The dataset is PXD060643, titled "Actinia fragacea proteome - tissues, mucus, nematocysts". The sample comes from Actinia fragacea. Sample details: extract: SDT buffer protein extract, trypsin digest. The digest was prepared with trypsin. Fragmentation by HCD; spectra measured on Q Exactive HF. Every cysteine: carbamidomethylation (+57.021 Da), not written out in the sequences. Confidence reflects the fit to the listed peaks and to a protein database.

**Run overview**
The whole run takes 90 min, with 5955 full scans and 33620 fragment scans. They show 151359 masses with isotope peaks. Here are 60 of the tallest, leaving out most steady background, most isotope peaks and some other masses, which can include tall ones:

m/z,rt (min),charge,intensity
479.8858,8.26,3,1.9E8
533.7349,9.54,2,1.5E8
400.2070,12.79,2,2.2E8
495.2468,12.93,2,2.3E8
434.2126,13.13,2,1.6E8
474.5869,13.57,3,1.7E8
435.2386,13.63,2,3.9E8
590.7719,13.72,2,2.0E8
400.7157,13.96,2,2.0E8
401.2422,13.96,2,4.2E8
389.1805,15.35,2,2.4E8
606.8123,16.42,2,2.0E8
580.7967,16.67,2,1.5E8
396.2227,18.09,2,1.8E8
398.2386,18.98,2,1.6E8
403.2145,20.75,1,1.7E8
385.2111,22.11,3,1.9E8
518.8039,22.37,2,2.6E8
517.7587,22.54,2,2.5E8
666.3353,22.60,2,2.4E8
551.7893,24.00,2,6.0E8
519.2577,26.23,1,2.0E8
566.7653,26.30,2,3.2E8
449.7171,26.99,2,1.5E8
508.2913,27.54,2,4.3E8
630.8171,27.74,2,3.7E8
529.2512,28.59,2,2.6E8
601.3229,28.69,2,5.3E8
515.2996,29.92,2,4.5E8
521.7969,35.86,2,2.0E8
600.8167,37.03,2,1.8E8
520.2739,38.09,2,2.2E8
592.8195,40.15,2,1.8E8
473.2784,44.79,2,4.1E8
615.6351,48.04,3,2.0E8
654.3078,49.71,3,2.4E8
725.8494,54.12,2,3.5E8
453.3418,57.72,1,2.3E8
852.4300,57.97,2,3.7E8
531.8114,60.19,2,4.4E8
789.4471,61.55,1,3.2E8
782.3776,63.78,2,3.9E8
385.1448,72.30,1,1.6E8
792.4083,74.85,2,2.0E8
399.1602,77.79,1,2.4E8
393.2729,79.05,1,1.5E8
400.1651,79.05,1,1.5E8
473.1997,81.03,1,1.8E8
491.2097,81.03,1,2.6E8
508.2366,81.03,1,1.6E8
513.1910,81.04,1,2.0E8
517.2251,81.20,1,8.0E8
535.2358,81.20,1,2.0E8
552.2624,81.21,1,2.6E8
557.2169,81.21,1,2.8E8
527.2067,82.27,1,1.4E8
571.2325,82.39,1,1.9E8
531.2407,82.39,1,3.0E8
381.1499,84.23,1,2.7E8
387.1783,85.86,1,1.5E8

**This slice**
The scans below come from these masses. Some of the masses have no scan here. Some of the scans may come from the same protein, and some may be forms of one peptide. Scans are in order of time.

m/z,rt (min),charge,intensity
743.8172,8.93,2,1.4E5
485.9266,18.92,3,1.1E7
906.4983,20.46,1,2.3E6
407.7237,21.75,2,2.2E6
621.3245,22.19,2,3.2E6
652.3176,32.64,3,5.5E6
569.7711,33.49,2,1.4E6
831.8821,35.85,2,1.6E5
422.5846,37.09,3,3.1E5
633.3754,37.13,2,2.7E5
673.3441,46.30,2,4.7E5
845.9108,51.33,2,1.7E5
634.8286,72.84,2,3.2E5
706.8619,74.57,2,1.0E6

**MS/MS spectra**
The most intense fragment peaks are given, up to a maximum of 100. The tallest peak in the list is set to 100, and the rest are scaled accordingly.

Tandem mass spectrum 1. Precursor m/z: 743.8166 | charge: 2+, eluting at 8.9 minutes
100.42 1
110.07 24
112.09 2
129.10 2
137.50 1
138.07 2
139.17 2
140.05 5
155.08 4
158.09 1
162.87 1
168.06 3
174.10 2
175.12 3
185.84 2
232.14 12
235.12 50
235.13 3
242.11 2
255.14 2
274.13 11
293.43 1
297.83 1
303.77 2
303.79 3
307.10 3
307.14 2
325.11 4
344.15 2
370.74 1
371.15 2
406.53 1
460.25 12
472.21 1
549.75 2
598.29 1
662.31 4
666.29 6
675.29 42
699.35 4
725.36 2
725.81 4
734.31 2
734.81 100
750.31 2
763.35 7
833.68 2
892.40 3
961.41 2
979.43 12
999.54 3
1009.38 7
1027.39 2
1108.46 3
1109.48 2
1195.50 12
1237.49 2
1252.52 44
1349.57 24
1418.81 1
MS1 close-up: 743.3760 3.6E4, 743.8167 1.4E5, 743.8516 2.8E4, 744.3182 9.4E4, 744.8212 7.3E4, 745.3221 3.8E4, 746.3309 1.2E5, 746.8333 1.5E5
Interpretation: HPGSESETSDVEGR
ID confidence: 0.90
From: Protein HID1-like (LOC116308631, A0A6P8J5J1, Actinia tenebrosa)
Peaks accounted for: [(110.07, "immonium H"), (112.09, "immonium R-NH3"), (155.08, "int(PG)"), (158.09, "y1-NH3+"), (175.12, "y1+"), (232.14, "y2+"), (235.12, "b2+"), (242.11, "int(PGS)"), (274.13, "b3-H2O+"), (344.15, "y3-NH3+"), (371.15, "int(PGSE)"), (460.25, "y4+"), (662.31, "y6+"), (666.29, "y13-H2O++"), (675.29, "y13++"), (734.81, "precursor-H2O++"), (763.35, "y7+"), (892.40, "y8+"), (961.41, "y9-H2O+"), (979.43, "y9+"), (1009.38, "b10-H2O+"), (1027.39, "b10+"), (1108.46, "y10+"), (1195.50, "y11+"), (1237.49, "b12-H2O+"), (1252.52, "y12+"), (1349.57, "y13+")]

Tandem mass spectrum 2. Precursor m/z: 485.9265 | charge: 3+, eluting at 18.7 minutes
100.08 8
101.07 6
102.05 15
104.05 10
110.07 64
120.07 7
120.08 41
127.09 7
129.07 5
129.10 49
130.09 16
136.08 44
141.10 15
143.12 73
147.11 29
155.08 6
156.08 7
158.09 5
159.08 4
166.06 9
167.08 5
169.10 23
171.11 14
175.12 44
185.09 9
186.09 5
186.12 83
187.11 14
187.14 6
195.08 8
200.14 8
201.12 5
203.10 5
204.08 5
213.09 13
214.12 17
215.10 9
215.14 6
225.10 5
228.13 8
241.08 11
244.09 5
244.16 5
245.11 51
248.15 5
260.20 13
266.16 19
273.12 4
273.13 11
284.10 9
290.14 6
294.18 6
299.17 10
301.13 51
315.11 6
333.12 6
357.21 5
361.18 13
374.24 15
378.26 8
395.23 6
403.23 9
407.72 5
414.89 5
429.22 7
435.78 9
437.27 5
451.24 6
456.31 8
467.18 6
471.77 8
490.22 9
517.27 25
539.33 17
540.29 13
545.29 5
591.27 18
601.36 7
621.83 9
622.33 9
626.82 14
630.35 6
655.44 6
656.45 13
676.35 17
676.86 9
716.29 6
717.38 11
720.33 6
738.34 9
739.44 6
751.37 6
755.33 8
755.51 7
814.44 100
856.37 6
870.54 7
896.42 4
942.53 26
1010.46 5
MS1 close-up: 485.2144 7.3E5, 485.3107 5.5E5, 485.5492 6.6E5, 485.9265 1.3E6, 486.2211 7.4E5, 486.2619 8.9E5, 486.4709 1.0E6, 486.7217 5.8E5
Interpretation: NVYHKPSINLDR
ID confidence: 0.99
From: Large ribosomal subunit protein uL15 (LOC116293850, A0A6P8HX90, Actinia tenebrosa)
Peaks accounted for: [(110.07, "immonium H"), (136.08, "immonium Y"), (158.09, "y1-NH3+"), (175.12, "y1+"), (186.12, "a2+"), (214.12, "b2+"), (273.12, "y2-NH3+"), (290.14, "y2+"), (403.23, "y3+"), (407.72, "y7++"), (414.89, "y10+++"), (429.22, "int(YHK)"), (471.77, "y8++"), (517.27, "y4+"), (540.29, "y9++"), (621.83, "y10++"), (622.33, "y10++ isotope"), (630.35, "y5+"), (717.38, "y6+"), (814.44, "y7+"), (942.53, "y8+")]

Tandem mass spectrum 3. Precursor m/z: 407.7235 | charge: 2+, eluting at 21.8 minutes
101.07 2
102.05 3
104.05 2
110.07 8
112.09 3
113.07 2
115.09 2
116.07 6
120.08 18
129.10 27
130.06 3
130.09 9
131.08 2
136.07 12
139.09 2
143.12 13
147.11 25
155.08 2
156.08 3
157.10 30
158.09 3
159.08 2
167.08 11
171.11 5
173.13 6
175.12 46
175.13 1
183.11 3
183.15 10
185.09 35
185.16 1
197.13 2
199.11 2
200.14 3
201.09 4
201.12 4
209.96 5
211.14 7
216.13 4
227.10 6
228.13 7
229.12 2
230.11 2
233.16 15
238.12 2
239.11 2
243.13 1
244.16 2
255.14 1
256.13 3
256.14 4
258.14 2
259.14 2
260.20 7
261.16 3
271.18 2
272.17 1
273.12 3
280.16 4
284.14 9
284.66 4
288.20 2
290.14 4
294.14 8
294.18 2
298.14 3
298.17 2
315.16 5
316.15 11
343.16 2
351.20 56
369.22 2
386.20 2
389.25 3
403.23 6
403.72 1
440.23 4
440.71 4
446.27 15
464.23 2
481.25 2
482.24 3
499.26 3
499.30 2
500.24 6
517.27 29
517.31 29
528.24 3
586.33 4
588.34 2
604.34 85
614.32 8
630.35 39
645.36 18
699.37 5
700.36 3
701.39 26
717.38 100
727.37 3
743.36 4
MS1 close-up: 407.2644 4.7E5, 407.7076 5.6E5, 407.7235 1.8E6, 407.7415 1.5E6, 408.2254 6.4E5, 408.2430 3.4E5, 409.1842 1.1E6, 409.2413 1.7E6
Compared with scan 2, the neutral mass is about 641.33 Da lighter. The peaks in common include that scan's y1+, y2+, y3+, y4+, y5+ and y6+.
Interpretation: PSINLDR
ID confidence: 0.99
From: Large ribosomal subunit protein uL15 (LOC116293850, A0A6P8HX90, Actinia tenebrosa)
Peaks accounted for: [(112.09, "immonium R-NH3"), (157.10, "a2+"), (158.09, "y1-NH3+"), (167.08, "b2-H2O+"), (175.12, "y1+"), (185.09, "b2+"), (259.14, "y4++"), (273.12, "y2-NH3+"), (280.16, "b3-H2O+"), (290.14, "y2+"), (298.17, "b3+"), (315.16, "int(SIN)"), (343.16, "int(NLD)"), (386.20, "y3-NH3+"), (403.23, "y3+"), (499.26, "y4-H2O+"), (500.24, "y4-NH3+"), (517.27, "y4+"), (630.35, "y5+"), (699.37, "y6-H2O+"), (700.36, "y6-NH3+"), (717.38, "y6+")]

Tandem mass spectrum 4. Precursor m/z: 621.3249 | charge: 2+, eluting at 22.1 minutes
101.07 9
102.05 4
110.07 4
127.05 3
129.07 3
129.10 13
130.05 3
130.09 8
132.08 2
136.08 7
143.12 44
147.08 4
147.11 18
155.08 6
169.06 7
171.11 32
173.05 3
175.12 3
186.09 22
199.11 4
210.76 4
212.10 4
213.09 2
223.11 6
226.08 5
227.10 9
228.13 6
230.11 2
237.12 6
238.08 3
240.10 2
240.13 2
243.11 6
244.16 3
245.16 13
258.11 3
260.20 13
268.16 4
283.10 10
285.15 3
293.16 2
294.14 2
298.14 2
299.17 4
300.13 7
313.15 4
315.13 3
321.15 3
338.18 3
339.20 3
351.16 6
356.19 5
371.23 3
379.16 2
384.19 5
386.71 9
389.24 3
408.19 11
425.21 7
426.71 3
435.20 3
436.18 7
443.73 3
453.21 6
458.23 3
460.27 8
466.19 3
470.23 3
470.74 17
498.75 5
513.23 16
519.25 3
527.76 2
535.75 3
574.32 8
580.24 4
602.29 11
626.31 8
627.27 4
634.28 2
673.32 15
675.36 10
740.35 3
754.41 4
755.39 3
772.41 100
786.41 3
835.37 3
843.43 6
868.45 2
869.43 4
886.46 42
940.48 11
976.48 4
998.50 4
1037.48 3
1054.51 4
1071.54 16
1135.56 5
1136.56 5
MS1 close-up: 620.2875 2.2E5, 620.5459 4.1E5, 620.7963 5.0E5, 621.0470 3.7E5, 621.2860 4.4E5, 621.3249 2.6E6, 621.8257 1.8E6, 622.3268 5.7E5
Interpretation: GLGQNPTNAEIK
ID confidence: 0.99
From: Myosin-2 essential light chain-like (LOC116306084, A0A6P8IXX1, Actinia tenebrosa)
Peaks accounted for: [(101.07, "immonium Q"), (102.05, "immonium E"), (129.10, "y1-H2O+"), (130.09, "y1-NH3+"), (143.12, "a2+"), (147.11, "y1+"), (171.11, "b2+"), (186.09, "int(GQ)"), (199.11, "int(PT)"), (212.10, "int(NP)"), (228.13, "b3+"), (243.11, "int(QN)"), (260.20, "y2+"), (299.17, "int(LGQ)"), (300.13, "int(GQN)"), (313.15, "int(NPT)"), (315.13, "int(NAE)"), (356.19, "b4+"), (371.23, "y3-H2O+"), (384.19, "int(PTNA)"), (386.71, "y7++"), (389.24, "y3+"), (443.73, "y8++"), (453.21, "b5-NH3+"), (460.27, "y4+"), (470.23, "b5+"), (498.75, "y9-H2O++"), (513.23, "int(PTNAE)"), (527.76, "y10-NH3++"), (574.32, "y5+"), (626.31, "int(PTNAEI)"), (675.36, "y6+"), (754.41, "y7-H2O+"), (755.39, "y7-NH3+"), (772.41, "y7+"), (868.45, "y8-H2O+"), (869.43, "y8-NH3+"), (886.46, "y8+"), (1054.51, "y10-NH3+"), (1071.54, "y10+")]

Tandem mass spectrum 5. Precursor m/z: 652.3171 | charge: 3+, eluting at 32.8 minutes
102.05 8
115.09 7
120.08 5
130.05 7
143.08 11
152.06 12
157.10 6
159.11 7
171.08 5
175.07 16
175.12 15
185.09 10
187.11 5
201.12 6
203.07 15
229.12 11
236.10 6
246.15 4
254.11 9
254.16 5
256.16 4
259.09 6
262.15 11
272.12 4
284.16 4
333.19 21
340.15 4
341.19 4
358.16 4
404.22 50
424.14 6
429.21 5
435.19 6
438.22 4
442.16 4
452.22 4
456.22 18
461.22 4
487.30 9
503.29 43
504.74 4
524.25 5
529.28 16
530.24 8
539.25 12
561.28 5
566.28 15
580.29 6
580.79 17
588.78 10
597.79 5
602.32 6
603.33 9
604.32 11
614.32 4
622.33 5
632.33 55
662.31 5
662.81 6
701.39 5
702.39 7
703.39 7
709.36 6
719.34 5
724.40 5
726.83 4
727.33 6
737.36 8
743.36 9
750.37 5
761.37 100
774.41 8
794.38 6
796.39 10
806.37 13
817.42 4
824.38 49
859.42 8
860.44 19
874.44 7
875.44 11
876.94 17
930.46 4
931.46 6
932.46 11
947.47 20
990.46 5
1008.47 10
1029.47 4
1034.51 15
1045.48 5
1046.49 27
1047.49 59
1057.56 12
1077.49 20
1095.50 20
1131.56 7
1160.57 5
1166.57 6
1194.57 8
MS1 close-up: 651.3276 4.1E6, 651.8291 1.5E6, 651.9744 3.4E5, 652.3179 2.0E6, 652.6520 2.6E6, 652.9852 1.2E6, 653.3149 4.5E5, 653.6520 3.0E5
Interpretation: unassigned

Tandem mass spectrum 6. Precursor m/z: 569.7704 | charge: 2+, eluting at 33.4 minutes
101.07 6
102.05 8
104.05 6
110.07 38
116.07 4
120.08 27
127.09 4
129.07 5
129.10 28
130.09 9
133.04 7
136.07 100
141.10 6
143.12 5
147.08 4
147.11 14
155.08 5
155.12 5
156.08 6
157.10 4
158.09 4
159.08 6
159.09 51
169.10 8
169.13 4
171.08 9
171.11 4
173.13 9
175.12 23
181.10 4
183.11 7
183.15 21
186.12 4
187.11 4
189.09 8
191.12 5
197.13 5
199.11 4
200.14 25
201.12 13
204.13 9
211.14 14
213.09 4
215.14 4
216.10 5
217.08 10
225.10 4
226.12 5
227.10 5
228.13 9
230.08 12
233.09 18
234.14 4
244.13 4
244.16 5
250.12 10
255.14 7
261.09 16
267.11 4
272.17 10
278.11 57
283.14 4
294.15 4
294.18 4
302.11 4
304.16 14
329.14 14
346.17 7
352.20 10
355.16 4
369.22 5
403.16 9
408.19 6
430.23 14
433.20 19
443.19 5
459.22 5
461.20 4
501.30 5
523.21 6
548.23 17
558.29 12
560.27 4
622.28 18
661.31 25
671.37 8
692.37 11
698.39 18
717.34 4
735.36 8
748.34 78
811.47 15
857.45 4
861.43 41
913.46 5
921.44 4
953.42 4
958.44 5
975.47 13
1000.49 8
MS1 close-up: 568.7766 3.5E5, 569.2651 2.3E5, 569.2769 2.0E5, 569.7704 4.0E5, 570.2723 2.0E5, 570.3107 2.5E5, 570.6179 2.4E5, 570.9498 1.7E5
Interpretation: YNISLDEER
ID confidence: 0.99
From: Acyl-coenzyme A oxidase (LOC116288718, A0A6P8HFP9, Actinia tenebrosa)
Peaks accounted for: [(102.05, "immonium E"), (136.07, "immonium Y"), (158.09, "y1-NH3+"), (175.12, "y1+"), (250.12, "a2+"), (261.09, "b2-NH3+"), (278.11, "b2+"), (304.16, "y2+"), (433.20, "y3+"), (461.20, "b4-NH3+"), (548.23, "y4+"), (661.31, "y5+"), (748.34, "y6+"), (861.43, "y7+"), (958.44, "y8-NH3+"), (975.47, "y8+")]

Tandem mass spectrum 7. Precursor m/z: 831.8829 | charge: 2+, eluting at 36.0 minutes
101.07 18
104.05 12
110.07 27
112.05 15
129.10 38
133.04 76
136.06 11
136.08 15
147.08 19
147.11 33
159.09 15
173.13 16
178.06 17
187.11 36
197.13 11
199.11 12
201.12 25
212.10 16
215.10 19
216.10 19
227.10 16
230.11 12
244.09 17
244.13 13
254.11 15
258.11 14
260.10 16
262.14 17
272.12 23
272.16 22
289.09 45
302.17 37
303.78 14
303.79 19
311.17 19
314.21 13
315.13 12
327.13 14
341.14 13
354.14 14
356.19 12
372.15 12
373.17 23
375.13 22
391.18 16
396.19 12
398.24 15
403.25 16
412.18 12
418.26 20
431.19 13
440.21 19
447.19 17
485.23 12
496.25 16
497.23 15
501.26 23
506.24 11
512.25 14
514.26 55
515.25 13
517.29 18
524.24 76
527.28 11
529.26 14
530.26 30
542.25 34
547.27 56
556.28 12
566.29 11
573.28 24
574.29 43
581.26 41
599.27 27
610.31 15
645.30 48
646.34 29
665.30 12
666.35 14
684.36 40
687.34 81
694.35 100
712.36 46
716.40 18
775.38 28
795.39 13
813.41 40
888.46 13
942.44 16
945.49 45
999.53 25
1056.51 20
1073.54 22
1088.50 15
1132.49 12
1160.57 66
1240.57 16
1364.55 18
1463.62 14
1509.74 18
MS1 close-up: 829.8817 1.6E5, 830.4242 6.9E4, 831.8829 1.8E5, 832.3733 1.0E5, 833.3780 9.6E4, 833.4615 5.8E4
Interpretation: DVCQSQGLEVGVEDK
ID confidence: 0.99
From: Signal recognition particle 19 kDa protein-like (LOC116308179, A0A6P8J9I0, Actinia tenebrosa)
Peaks accounted for: [(101.07, "immonium Q"), (129.10, "y1-H2O+"), (133.04, "immonium C(cam)"), (147.11, "y1+"), (187.11, "a2+"), (215.10, "b2+"), (244.13, "y2-H2O+"), (262.14, "y2+"), (373.17, "y3-H2O+"), (375.13, "b3+"), (391.18, "y3+"), (529.26, "y5-H2O+"), (547.27, "y5+"), (646.34, "y6+"), (775.38, "y7+"), (888.46, "y8+"), (945.49, "y9+"), (1056.51, "y10-NH3+"), (1073.54, "y10+"), (1160.57, "y11+")]

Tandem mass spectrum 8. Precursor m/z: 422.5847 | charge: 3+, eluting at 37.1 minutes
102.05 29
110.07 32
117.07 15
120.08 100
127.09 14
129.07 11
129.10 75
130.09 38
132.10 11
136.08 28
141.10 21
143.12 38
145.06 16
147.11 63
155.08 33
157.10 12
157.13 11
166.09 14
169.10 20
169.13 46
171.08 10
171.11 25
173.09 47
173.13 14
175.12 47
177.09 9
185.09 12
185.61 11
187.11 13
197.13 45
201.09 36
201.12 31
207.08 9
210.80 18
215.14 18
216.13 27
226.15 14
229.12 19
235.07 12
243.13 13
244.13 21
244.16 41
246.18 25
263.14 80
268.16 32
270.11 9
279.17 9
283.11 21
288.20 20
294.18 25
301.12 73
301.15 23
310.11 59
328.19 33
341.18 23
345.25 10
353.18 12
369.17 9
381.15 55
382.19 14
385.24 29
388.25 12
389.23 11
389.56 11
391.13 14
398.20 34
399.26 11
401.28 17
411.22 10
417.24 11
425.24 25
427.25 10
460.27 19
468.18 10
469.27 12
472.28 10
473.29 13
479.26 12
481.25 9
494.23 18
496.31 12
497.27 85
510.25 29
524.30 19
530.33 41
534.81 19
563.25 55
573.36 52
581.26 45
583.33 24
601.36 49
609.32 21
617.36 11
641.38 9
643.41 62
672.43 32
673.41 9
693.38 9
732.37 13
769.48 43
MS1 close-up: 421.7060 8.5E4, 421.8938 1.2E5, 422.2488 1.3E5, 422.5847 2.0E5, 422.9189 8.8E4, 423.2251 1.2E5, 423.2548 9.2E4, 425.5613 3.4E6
Interpretation: KDGPVPVIDVVK
ID confidence: 0.99
From: Large ribosomal subunit protein uL15 (LOC116293850, A0A6P8HX90, Actinia tenebrosa)
Peaks accounted for: [(129.10, "y1-H2O+"), (130.09, "y1-NH3+"), (147.11, "y1+"), (173.13, "y3++"), (216.13, "a2+"), (244.13, "b2+"), (246.18, "y2+"), (270.11, "int(DGP)"), (294.18, "int(PVP)"), (301.15, "b3+"), (328.19, "int(VID)"), (345.25, "y3+"), (369.17, "int(DGPV)"), (385.24, "y7++"), (398.20, "b4+"), (425.24, "int(PVID)"), (427.25, "int(VIDV)"), (460.27, "y4+"), (469.27, "a5+"), (479.26, "b5-H2O+"), (497.27, "b5+"), (524.30, "int(PVIDV)"), (573.36, "y5+"), (672.43, "y6+"), (693.38, "b7+"), (769.48, "y7+")]

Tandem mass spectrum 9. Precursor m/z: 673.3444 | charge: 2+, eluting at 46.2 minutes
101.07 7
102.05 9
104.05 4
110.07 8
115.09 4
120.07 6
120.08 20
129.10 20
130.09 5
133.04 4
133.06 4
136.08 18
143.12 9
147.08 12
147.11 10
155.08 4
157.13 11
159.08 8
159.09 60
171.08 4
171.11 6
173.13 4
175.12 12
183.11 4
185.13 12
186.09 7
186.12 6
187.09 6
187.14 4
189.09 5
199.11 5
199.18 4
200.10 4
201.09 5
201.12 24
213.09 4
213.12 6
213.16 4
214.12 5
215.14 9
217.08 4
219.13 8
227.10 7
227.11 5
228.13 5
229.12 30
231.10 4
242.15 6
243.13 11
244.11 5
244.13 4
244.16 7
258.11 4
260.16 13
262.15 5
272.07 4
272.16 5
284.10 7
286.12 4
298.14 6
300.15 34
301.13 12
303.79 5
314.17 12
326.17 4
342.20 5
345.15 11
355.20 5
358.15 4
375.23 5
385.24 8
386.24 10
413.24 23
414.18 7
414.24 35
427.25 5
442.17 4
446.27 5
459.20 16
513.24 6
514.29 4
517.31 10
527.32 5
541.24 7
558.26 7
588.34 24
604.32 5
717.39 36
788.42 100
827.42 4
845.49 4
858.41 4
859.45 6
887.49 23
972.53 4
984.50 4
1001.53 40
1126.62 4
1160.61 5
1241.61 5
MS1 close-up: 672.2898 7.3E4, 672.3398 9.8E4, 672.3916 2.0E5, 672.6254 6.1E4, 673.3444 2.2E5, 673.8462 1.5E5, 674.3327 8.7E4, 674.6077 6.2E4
Interpretation: TGWNVAEAAAISR
ID confidence: 0.99
From: Acyl-coenzyme A oxidase (LOC116288718, A0A6P8HFP9, Actinia tenebrosa)
Peaks accounted for: [(102.05, "immonium E"), (159.08, "b2+"), (159.09, "immonium W"), (175.12, "y1+"), (214.12, "int(AAA)"), (262.15, "y2+"), (272.16, "int(AIS)"), (300.15, "int(VAE)"), (345.15, "b3+"), (358.15, "int(GWN)"), (375.23, "y3+"), (442.17, "b4-NH3+"), (446.27, "y4+"), (459.20, "b4+"), (517.31, "y5+"), (541.24, "b5-NH3+"), (558.26, "b5+"), (588.34, "y6+"), (717.39, "y7+"), (788.42, "y8+"), (887.49, "y9+"), (984.50, "y10-NH3+"), (1001.53, "y10+")]

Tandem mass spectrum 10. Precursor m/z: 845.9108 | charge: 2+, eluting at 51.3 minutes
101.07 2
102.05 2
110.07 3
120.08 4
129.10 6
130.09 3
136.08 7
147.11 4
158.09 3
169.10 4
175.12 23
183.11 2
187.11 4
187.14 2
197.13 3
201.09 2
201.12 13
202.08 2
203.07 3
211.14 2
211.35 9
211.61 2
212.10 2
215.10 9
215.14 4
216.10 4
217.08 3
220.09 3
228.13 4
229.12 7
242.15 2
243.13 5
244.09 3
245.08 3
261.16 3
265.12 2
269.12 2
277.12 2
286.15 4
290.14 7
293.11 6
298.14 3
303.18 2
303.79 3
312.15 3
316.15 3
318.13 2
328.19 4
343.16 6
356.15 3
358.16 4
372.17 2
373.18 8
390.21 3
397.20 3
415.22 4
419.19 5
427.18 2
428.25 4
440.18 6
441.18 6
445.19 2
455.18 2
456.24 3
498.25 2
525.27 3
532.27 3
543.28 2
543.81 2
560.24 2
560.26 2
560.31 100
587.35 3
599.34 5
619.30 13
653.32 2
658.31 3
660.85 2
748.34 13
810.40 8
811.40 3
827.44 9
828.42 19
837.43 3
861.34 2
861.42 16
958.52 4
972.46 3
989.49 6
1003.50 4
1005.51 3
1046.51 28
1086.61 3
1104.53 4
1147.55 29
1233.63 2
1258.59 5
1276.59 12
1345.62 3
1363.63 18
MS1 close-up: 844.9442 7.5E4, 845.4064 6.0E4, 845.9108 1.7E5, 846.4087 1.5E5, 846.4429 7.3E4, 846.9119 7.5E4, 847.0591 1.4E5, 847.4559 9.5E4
Interpretation: VDLSETGQLESLEDR
ID confidence: 0.99
From: Dystrophin-like (LOC116295253, A0A6P8HTY3, Actinia tenebrosa)
Peaks accounted for: [(101.07, "immonium Q"), (102.05, "immonium E"), (158.09, "y1-NH3+"), (175.12, "y1+"), (187.11, "a2+"), (215.10, "b2+"), (290.14, "y2+"), (298.14, "int(DLS-H2O)"), (316.15, "int(DLS)"), (318.13, "int(SET)"), (328.19, "b3+"), (358.16, "int(LED)"), (397.20, "b4-H2O+"), (415.22, "b4+"), (419.19, "y3+"), (445.19, "int(DLSE)"), (532.27, "y4+"), (619.30, "y5+"), (748.34, "y6+"), (861.42, "y7+"), (972.46, "y8-NH3+"), (989.49, "y8+"), (1046.51, "y9+"), (1147.55, "y10+"), (1258.59, "y11-H2O+"), (1276.59, "y11+"), (1345.62, "y12-H2O+"), (1363.63, "y12+")]

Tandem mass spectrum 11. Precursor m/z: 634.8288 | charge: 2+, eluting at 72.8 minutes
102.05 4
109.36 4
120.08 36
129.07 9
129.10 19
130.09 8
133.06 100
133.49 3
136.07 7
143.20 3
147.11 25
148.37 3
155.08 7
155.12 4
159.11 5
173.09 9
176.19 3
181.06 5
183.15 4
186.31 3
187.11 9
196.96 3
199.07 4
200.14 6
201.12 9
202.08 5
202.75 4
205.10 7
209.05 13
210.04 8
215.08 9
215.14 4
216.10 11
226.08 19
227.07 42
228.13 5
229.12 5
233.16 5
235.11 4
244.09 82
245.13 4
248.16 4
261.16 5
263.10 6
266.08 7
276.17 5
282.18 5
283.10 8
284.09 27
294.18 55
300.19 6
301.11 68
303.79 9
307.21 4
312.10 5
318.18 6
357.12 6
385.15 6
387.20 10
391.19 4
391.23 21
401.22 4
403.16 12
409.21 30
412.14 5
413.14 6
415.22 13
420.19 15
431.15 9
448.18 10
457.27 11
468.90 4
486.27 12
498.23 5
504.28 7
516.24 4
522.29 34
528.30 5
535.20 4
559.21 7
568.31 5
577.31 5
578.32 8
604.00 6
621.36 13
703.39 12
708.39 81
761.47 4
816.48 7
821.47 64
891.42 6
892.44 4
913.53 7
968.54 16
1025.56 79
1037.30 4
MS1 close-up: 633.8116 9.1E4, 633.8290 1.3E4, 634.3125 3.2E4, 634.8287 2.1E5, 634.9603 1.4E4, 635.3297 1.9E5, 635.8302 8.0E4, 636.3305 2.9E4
Interpretation: DQGFISVLDFK
ID confidence: 0.99
From: Acyl-coenzyme A oxidase (LOC116288718, A0A6P8HFP9, Actinia tenebrosa)
Peaks accounted for: [(120.08, "immonium F"), (129.10, "y1-H2O+"), (130.09, "y1-NH3+"), (147.11, "y1+"), (159.11, "int(SV-CO)"), (187.11, "int(SV)"), (201.12, "int(IS)"), (205.10, "int(GF)"), (216.10, "a2+"), (226.08, "b2-H2O+"), (227.07, "b2-NH3+"), (229.12, "int(LD)"), (233.16, "int(FI-CO)"), (235.11, "int(DF-CO)"), (244.09, "b2+"), (261.16, "int(FI)"), (263.10, "int(DF)"), (276.17, "y2-H2O+"), (282.18, "int(ISV-H2O)"), (283.10, "b3-H2O+"), (284.09, "b3-NH3+"), (294.18, "y2+"), (300.19, "int(ISV)"), (301.11, "b3+"), (318.18, "int(GFI)"), (391.19, "y3-H2O+"), (409.21, "y3+"), (415.22, "int(SVLD)"), (420.19, "a4+"), (431.15, "b4-NH3+"), (448.18, "b4+"), (504.28, "y4-H2O+"), (522.29, "y4+"), (568.31, "y10-H2O++"), (577.31, "y10++"), (621.36, "y5+"), (708.39, "y6+"), (821.47, "y7+"), (968.54, "y8+"), (1025.56, "y9+")]

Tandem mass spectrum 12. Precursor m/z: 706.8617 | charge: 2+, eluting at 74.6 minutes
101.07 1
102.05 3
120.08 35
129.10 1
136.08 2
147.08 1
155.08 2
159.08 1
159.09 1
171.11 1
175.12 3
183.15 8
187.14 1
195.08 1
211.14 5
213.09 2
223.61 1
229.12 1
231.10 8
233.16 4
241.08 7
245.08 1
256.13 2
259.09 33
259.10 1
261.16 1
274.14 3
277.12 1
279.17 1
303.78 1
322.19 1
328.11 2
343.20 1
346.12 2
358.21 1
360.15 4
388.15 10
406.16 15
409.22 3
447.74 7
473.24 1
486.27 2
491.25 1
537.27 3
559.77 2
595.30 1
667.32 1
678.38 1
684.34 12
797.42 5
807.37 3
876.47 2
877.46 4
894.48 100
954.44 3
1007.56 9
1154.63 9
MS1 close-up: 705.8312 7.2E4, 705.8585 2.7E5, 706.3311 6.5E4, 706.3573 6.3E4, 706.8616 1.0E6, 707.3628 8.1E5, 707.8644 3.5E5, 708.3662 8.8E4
Interpretation: EEFLPIFQSFR
ID confidence: 0.99
From: Myosin-2 essential light chain-like (LOC116306084, A0A6P8IXX1, Actinia tenebrosa)
Peaks accounted for: [(101.07, "immonium Q"), (102.05, "a1+"), (120.08, "immonium F"), (175.12, "y1+"), (183.15, "int(LP-CO)"), (211.14, "int(LP)"), (231.10, "a2+"), (233.16, "int(FL-CO)"), (241.08, "b2-H2O+"), (259.09, "b2+"), (259.10, "int(EF-H2O)"), (261.16, "int(FL)"), (277.12, "int(EF)"), (322.19, "y2+"), (358.21, "int(FLP)"), (388.15, "b3-H2O+"), (406.16, "b3+"), (409.22, "y3+"), (447.74, "y7++"), (486.27, "int(PIFQ)"), (537.27, "y4+"), (667.32, "y5-NH3+"), (684.34, "y5+"), (797.42, "y6+"), (876.47, "y7-H2O+"), (877.46, "y7-NH3+"), (894.48, "y7+"), (1007.56, "y8+"), (1154.63, "y9+")]

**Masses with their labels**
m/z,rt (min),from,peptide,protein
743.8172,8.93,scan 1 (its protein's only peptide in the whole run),HPGSESETSDVEGR,Protein HID1-like (A0A6P8J5J1) (rests on one peptide)
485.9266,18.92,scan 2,NVYHKPSINLDR,Large ribosomal subunit protein uL15 (A0A6P8HX90)
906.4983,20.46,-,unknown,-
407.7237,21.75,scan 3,PSINLDR,Large ribosomal subunit protein uL15 (A0A6P8HX90)
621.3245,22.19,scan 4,GLGQNPTNAEIK,Myosin-2 essential light chain-like (A0A6P8IXX1)
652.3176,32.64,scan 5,unknown,-
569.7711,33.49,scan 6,YNISLDEER,Acyl-coenzyme A oxidase (A0A6P8HFP9)
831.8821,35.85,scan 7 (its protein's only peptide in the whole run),DVCQSQGLEVGVEDK,Signal recognition particle 19 kDa protein-like (A0A6P8J9I0) (rests on one peptide)
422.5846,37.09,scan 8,KDGPVPVIDVVK,Large ribosomal subunit protein uL15 (A0A6P8HX90)
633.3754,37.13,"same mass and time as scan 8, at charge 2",KDGPVPVIDVVK,Large ribosomal subunit protein uL15 (A0A6P8HX90)
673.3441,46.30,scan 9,TGWNVAEAAAISR,Acyl-coenzyme A oxidase (A0A6P8HFP9)
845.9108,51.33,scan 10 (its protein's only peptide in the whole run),VDLSETGQLESLEDR,Dystrophin-like (A0A6P8HTY3) (rests on one peptide)
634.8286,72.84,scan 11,DQGFISVLDFK,Acyl-coenzyme A oxidase (A0A6P8HFP9)
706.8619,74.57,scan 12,EEFLPIFQSFR,Myosin-2 essential light chain-like (A0A6P8IXX1)

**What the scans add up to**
- Scans 2, 3 and 8: 3 peptides of Large ribosomal subunit protein uL15 (LOC116293850, A0A6P8HX90, Actinia tenebrosa). These scans cover residues 66-77 and 94-105 of its 148 residues.
- Scans 4 and 12: 2 peptides of Myosin-2 essential light chain-like (LOC116306084, A0A6P8IXX1, Actinia tenebrosa). These scans cover residues 39-50 and 67-77 of its 150 residues.
- Scans 6, 9 and 11: 3 peptides of Acyl-coenzyme A oxidase (LOC116288718, A0A6P8HFP9, Actinia tenebrosa). These scans cover residues 108-116, 128-138 and 442-454 of its 688 residues.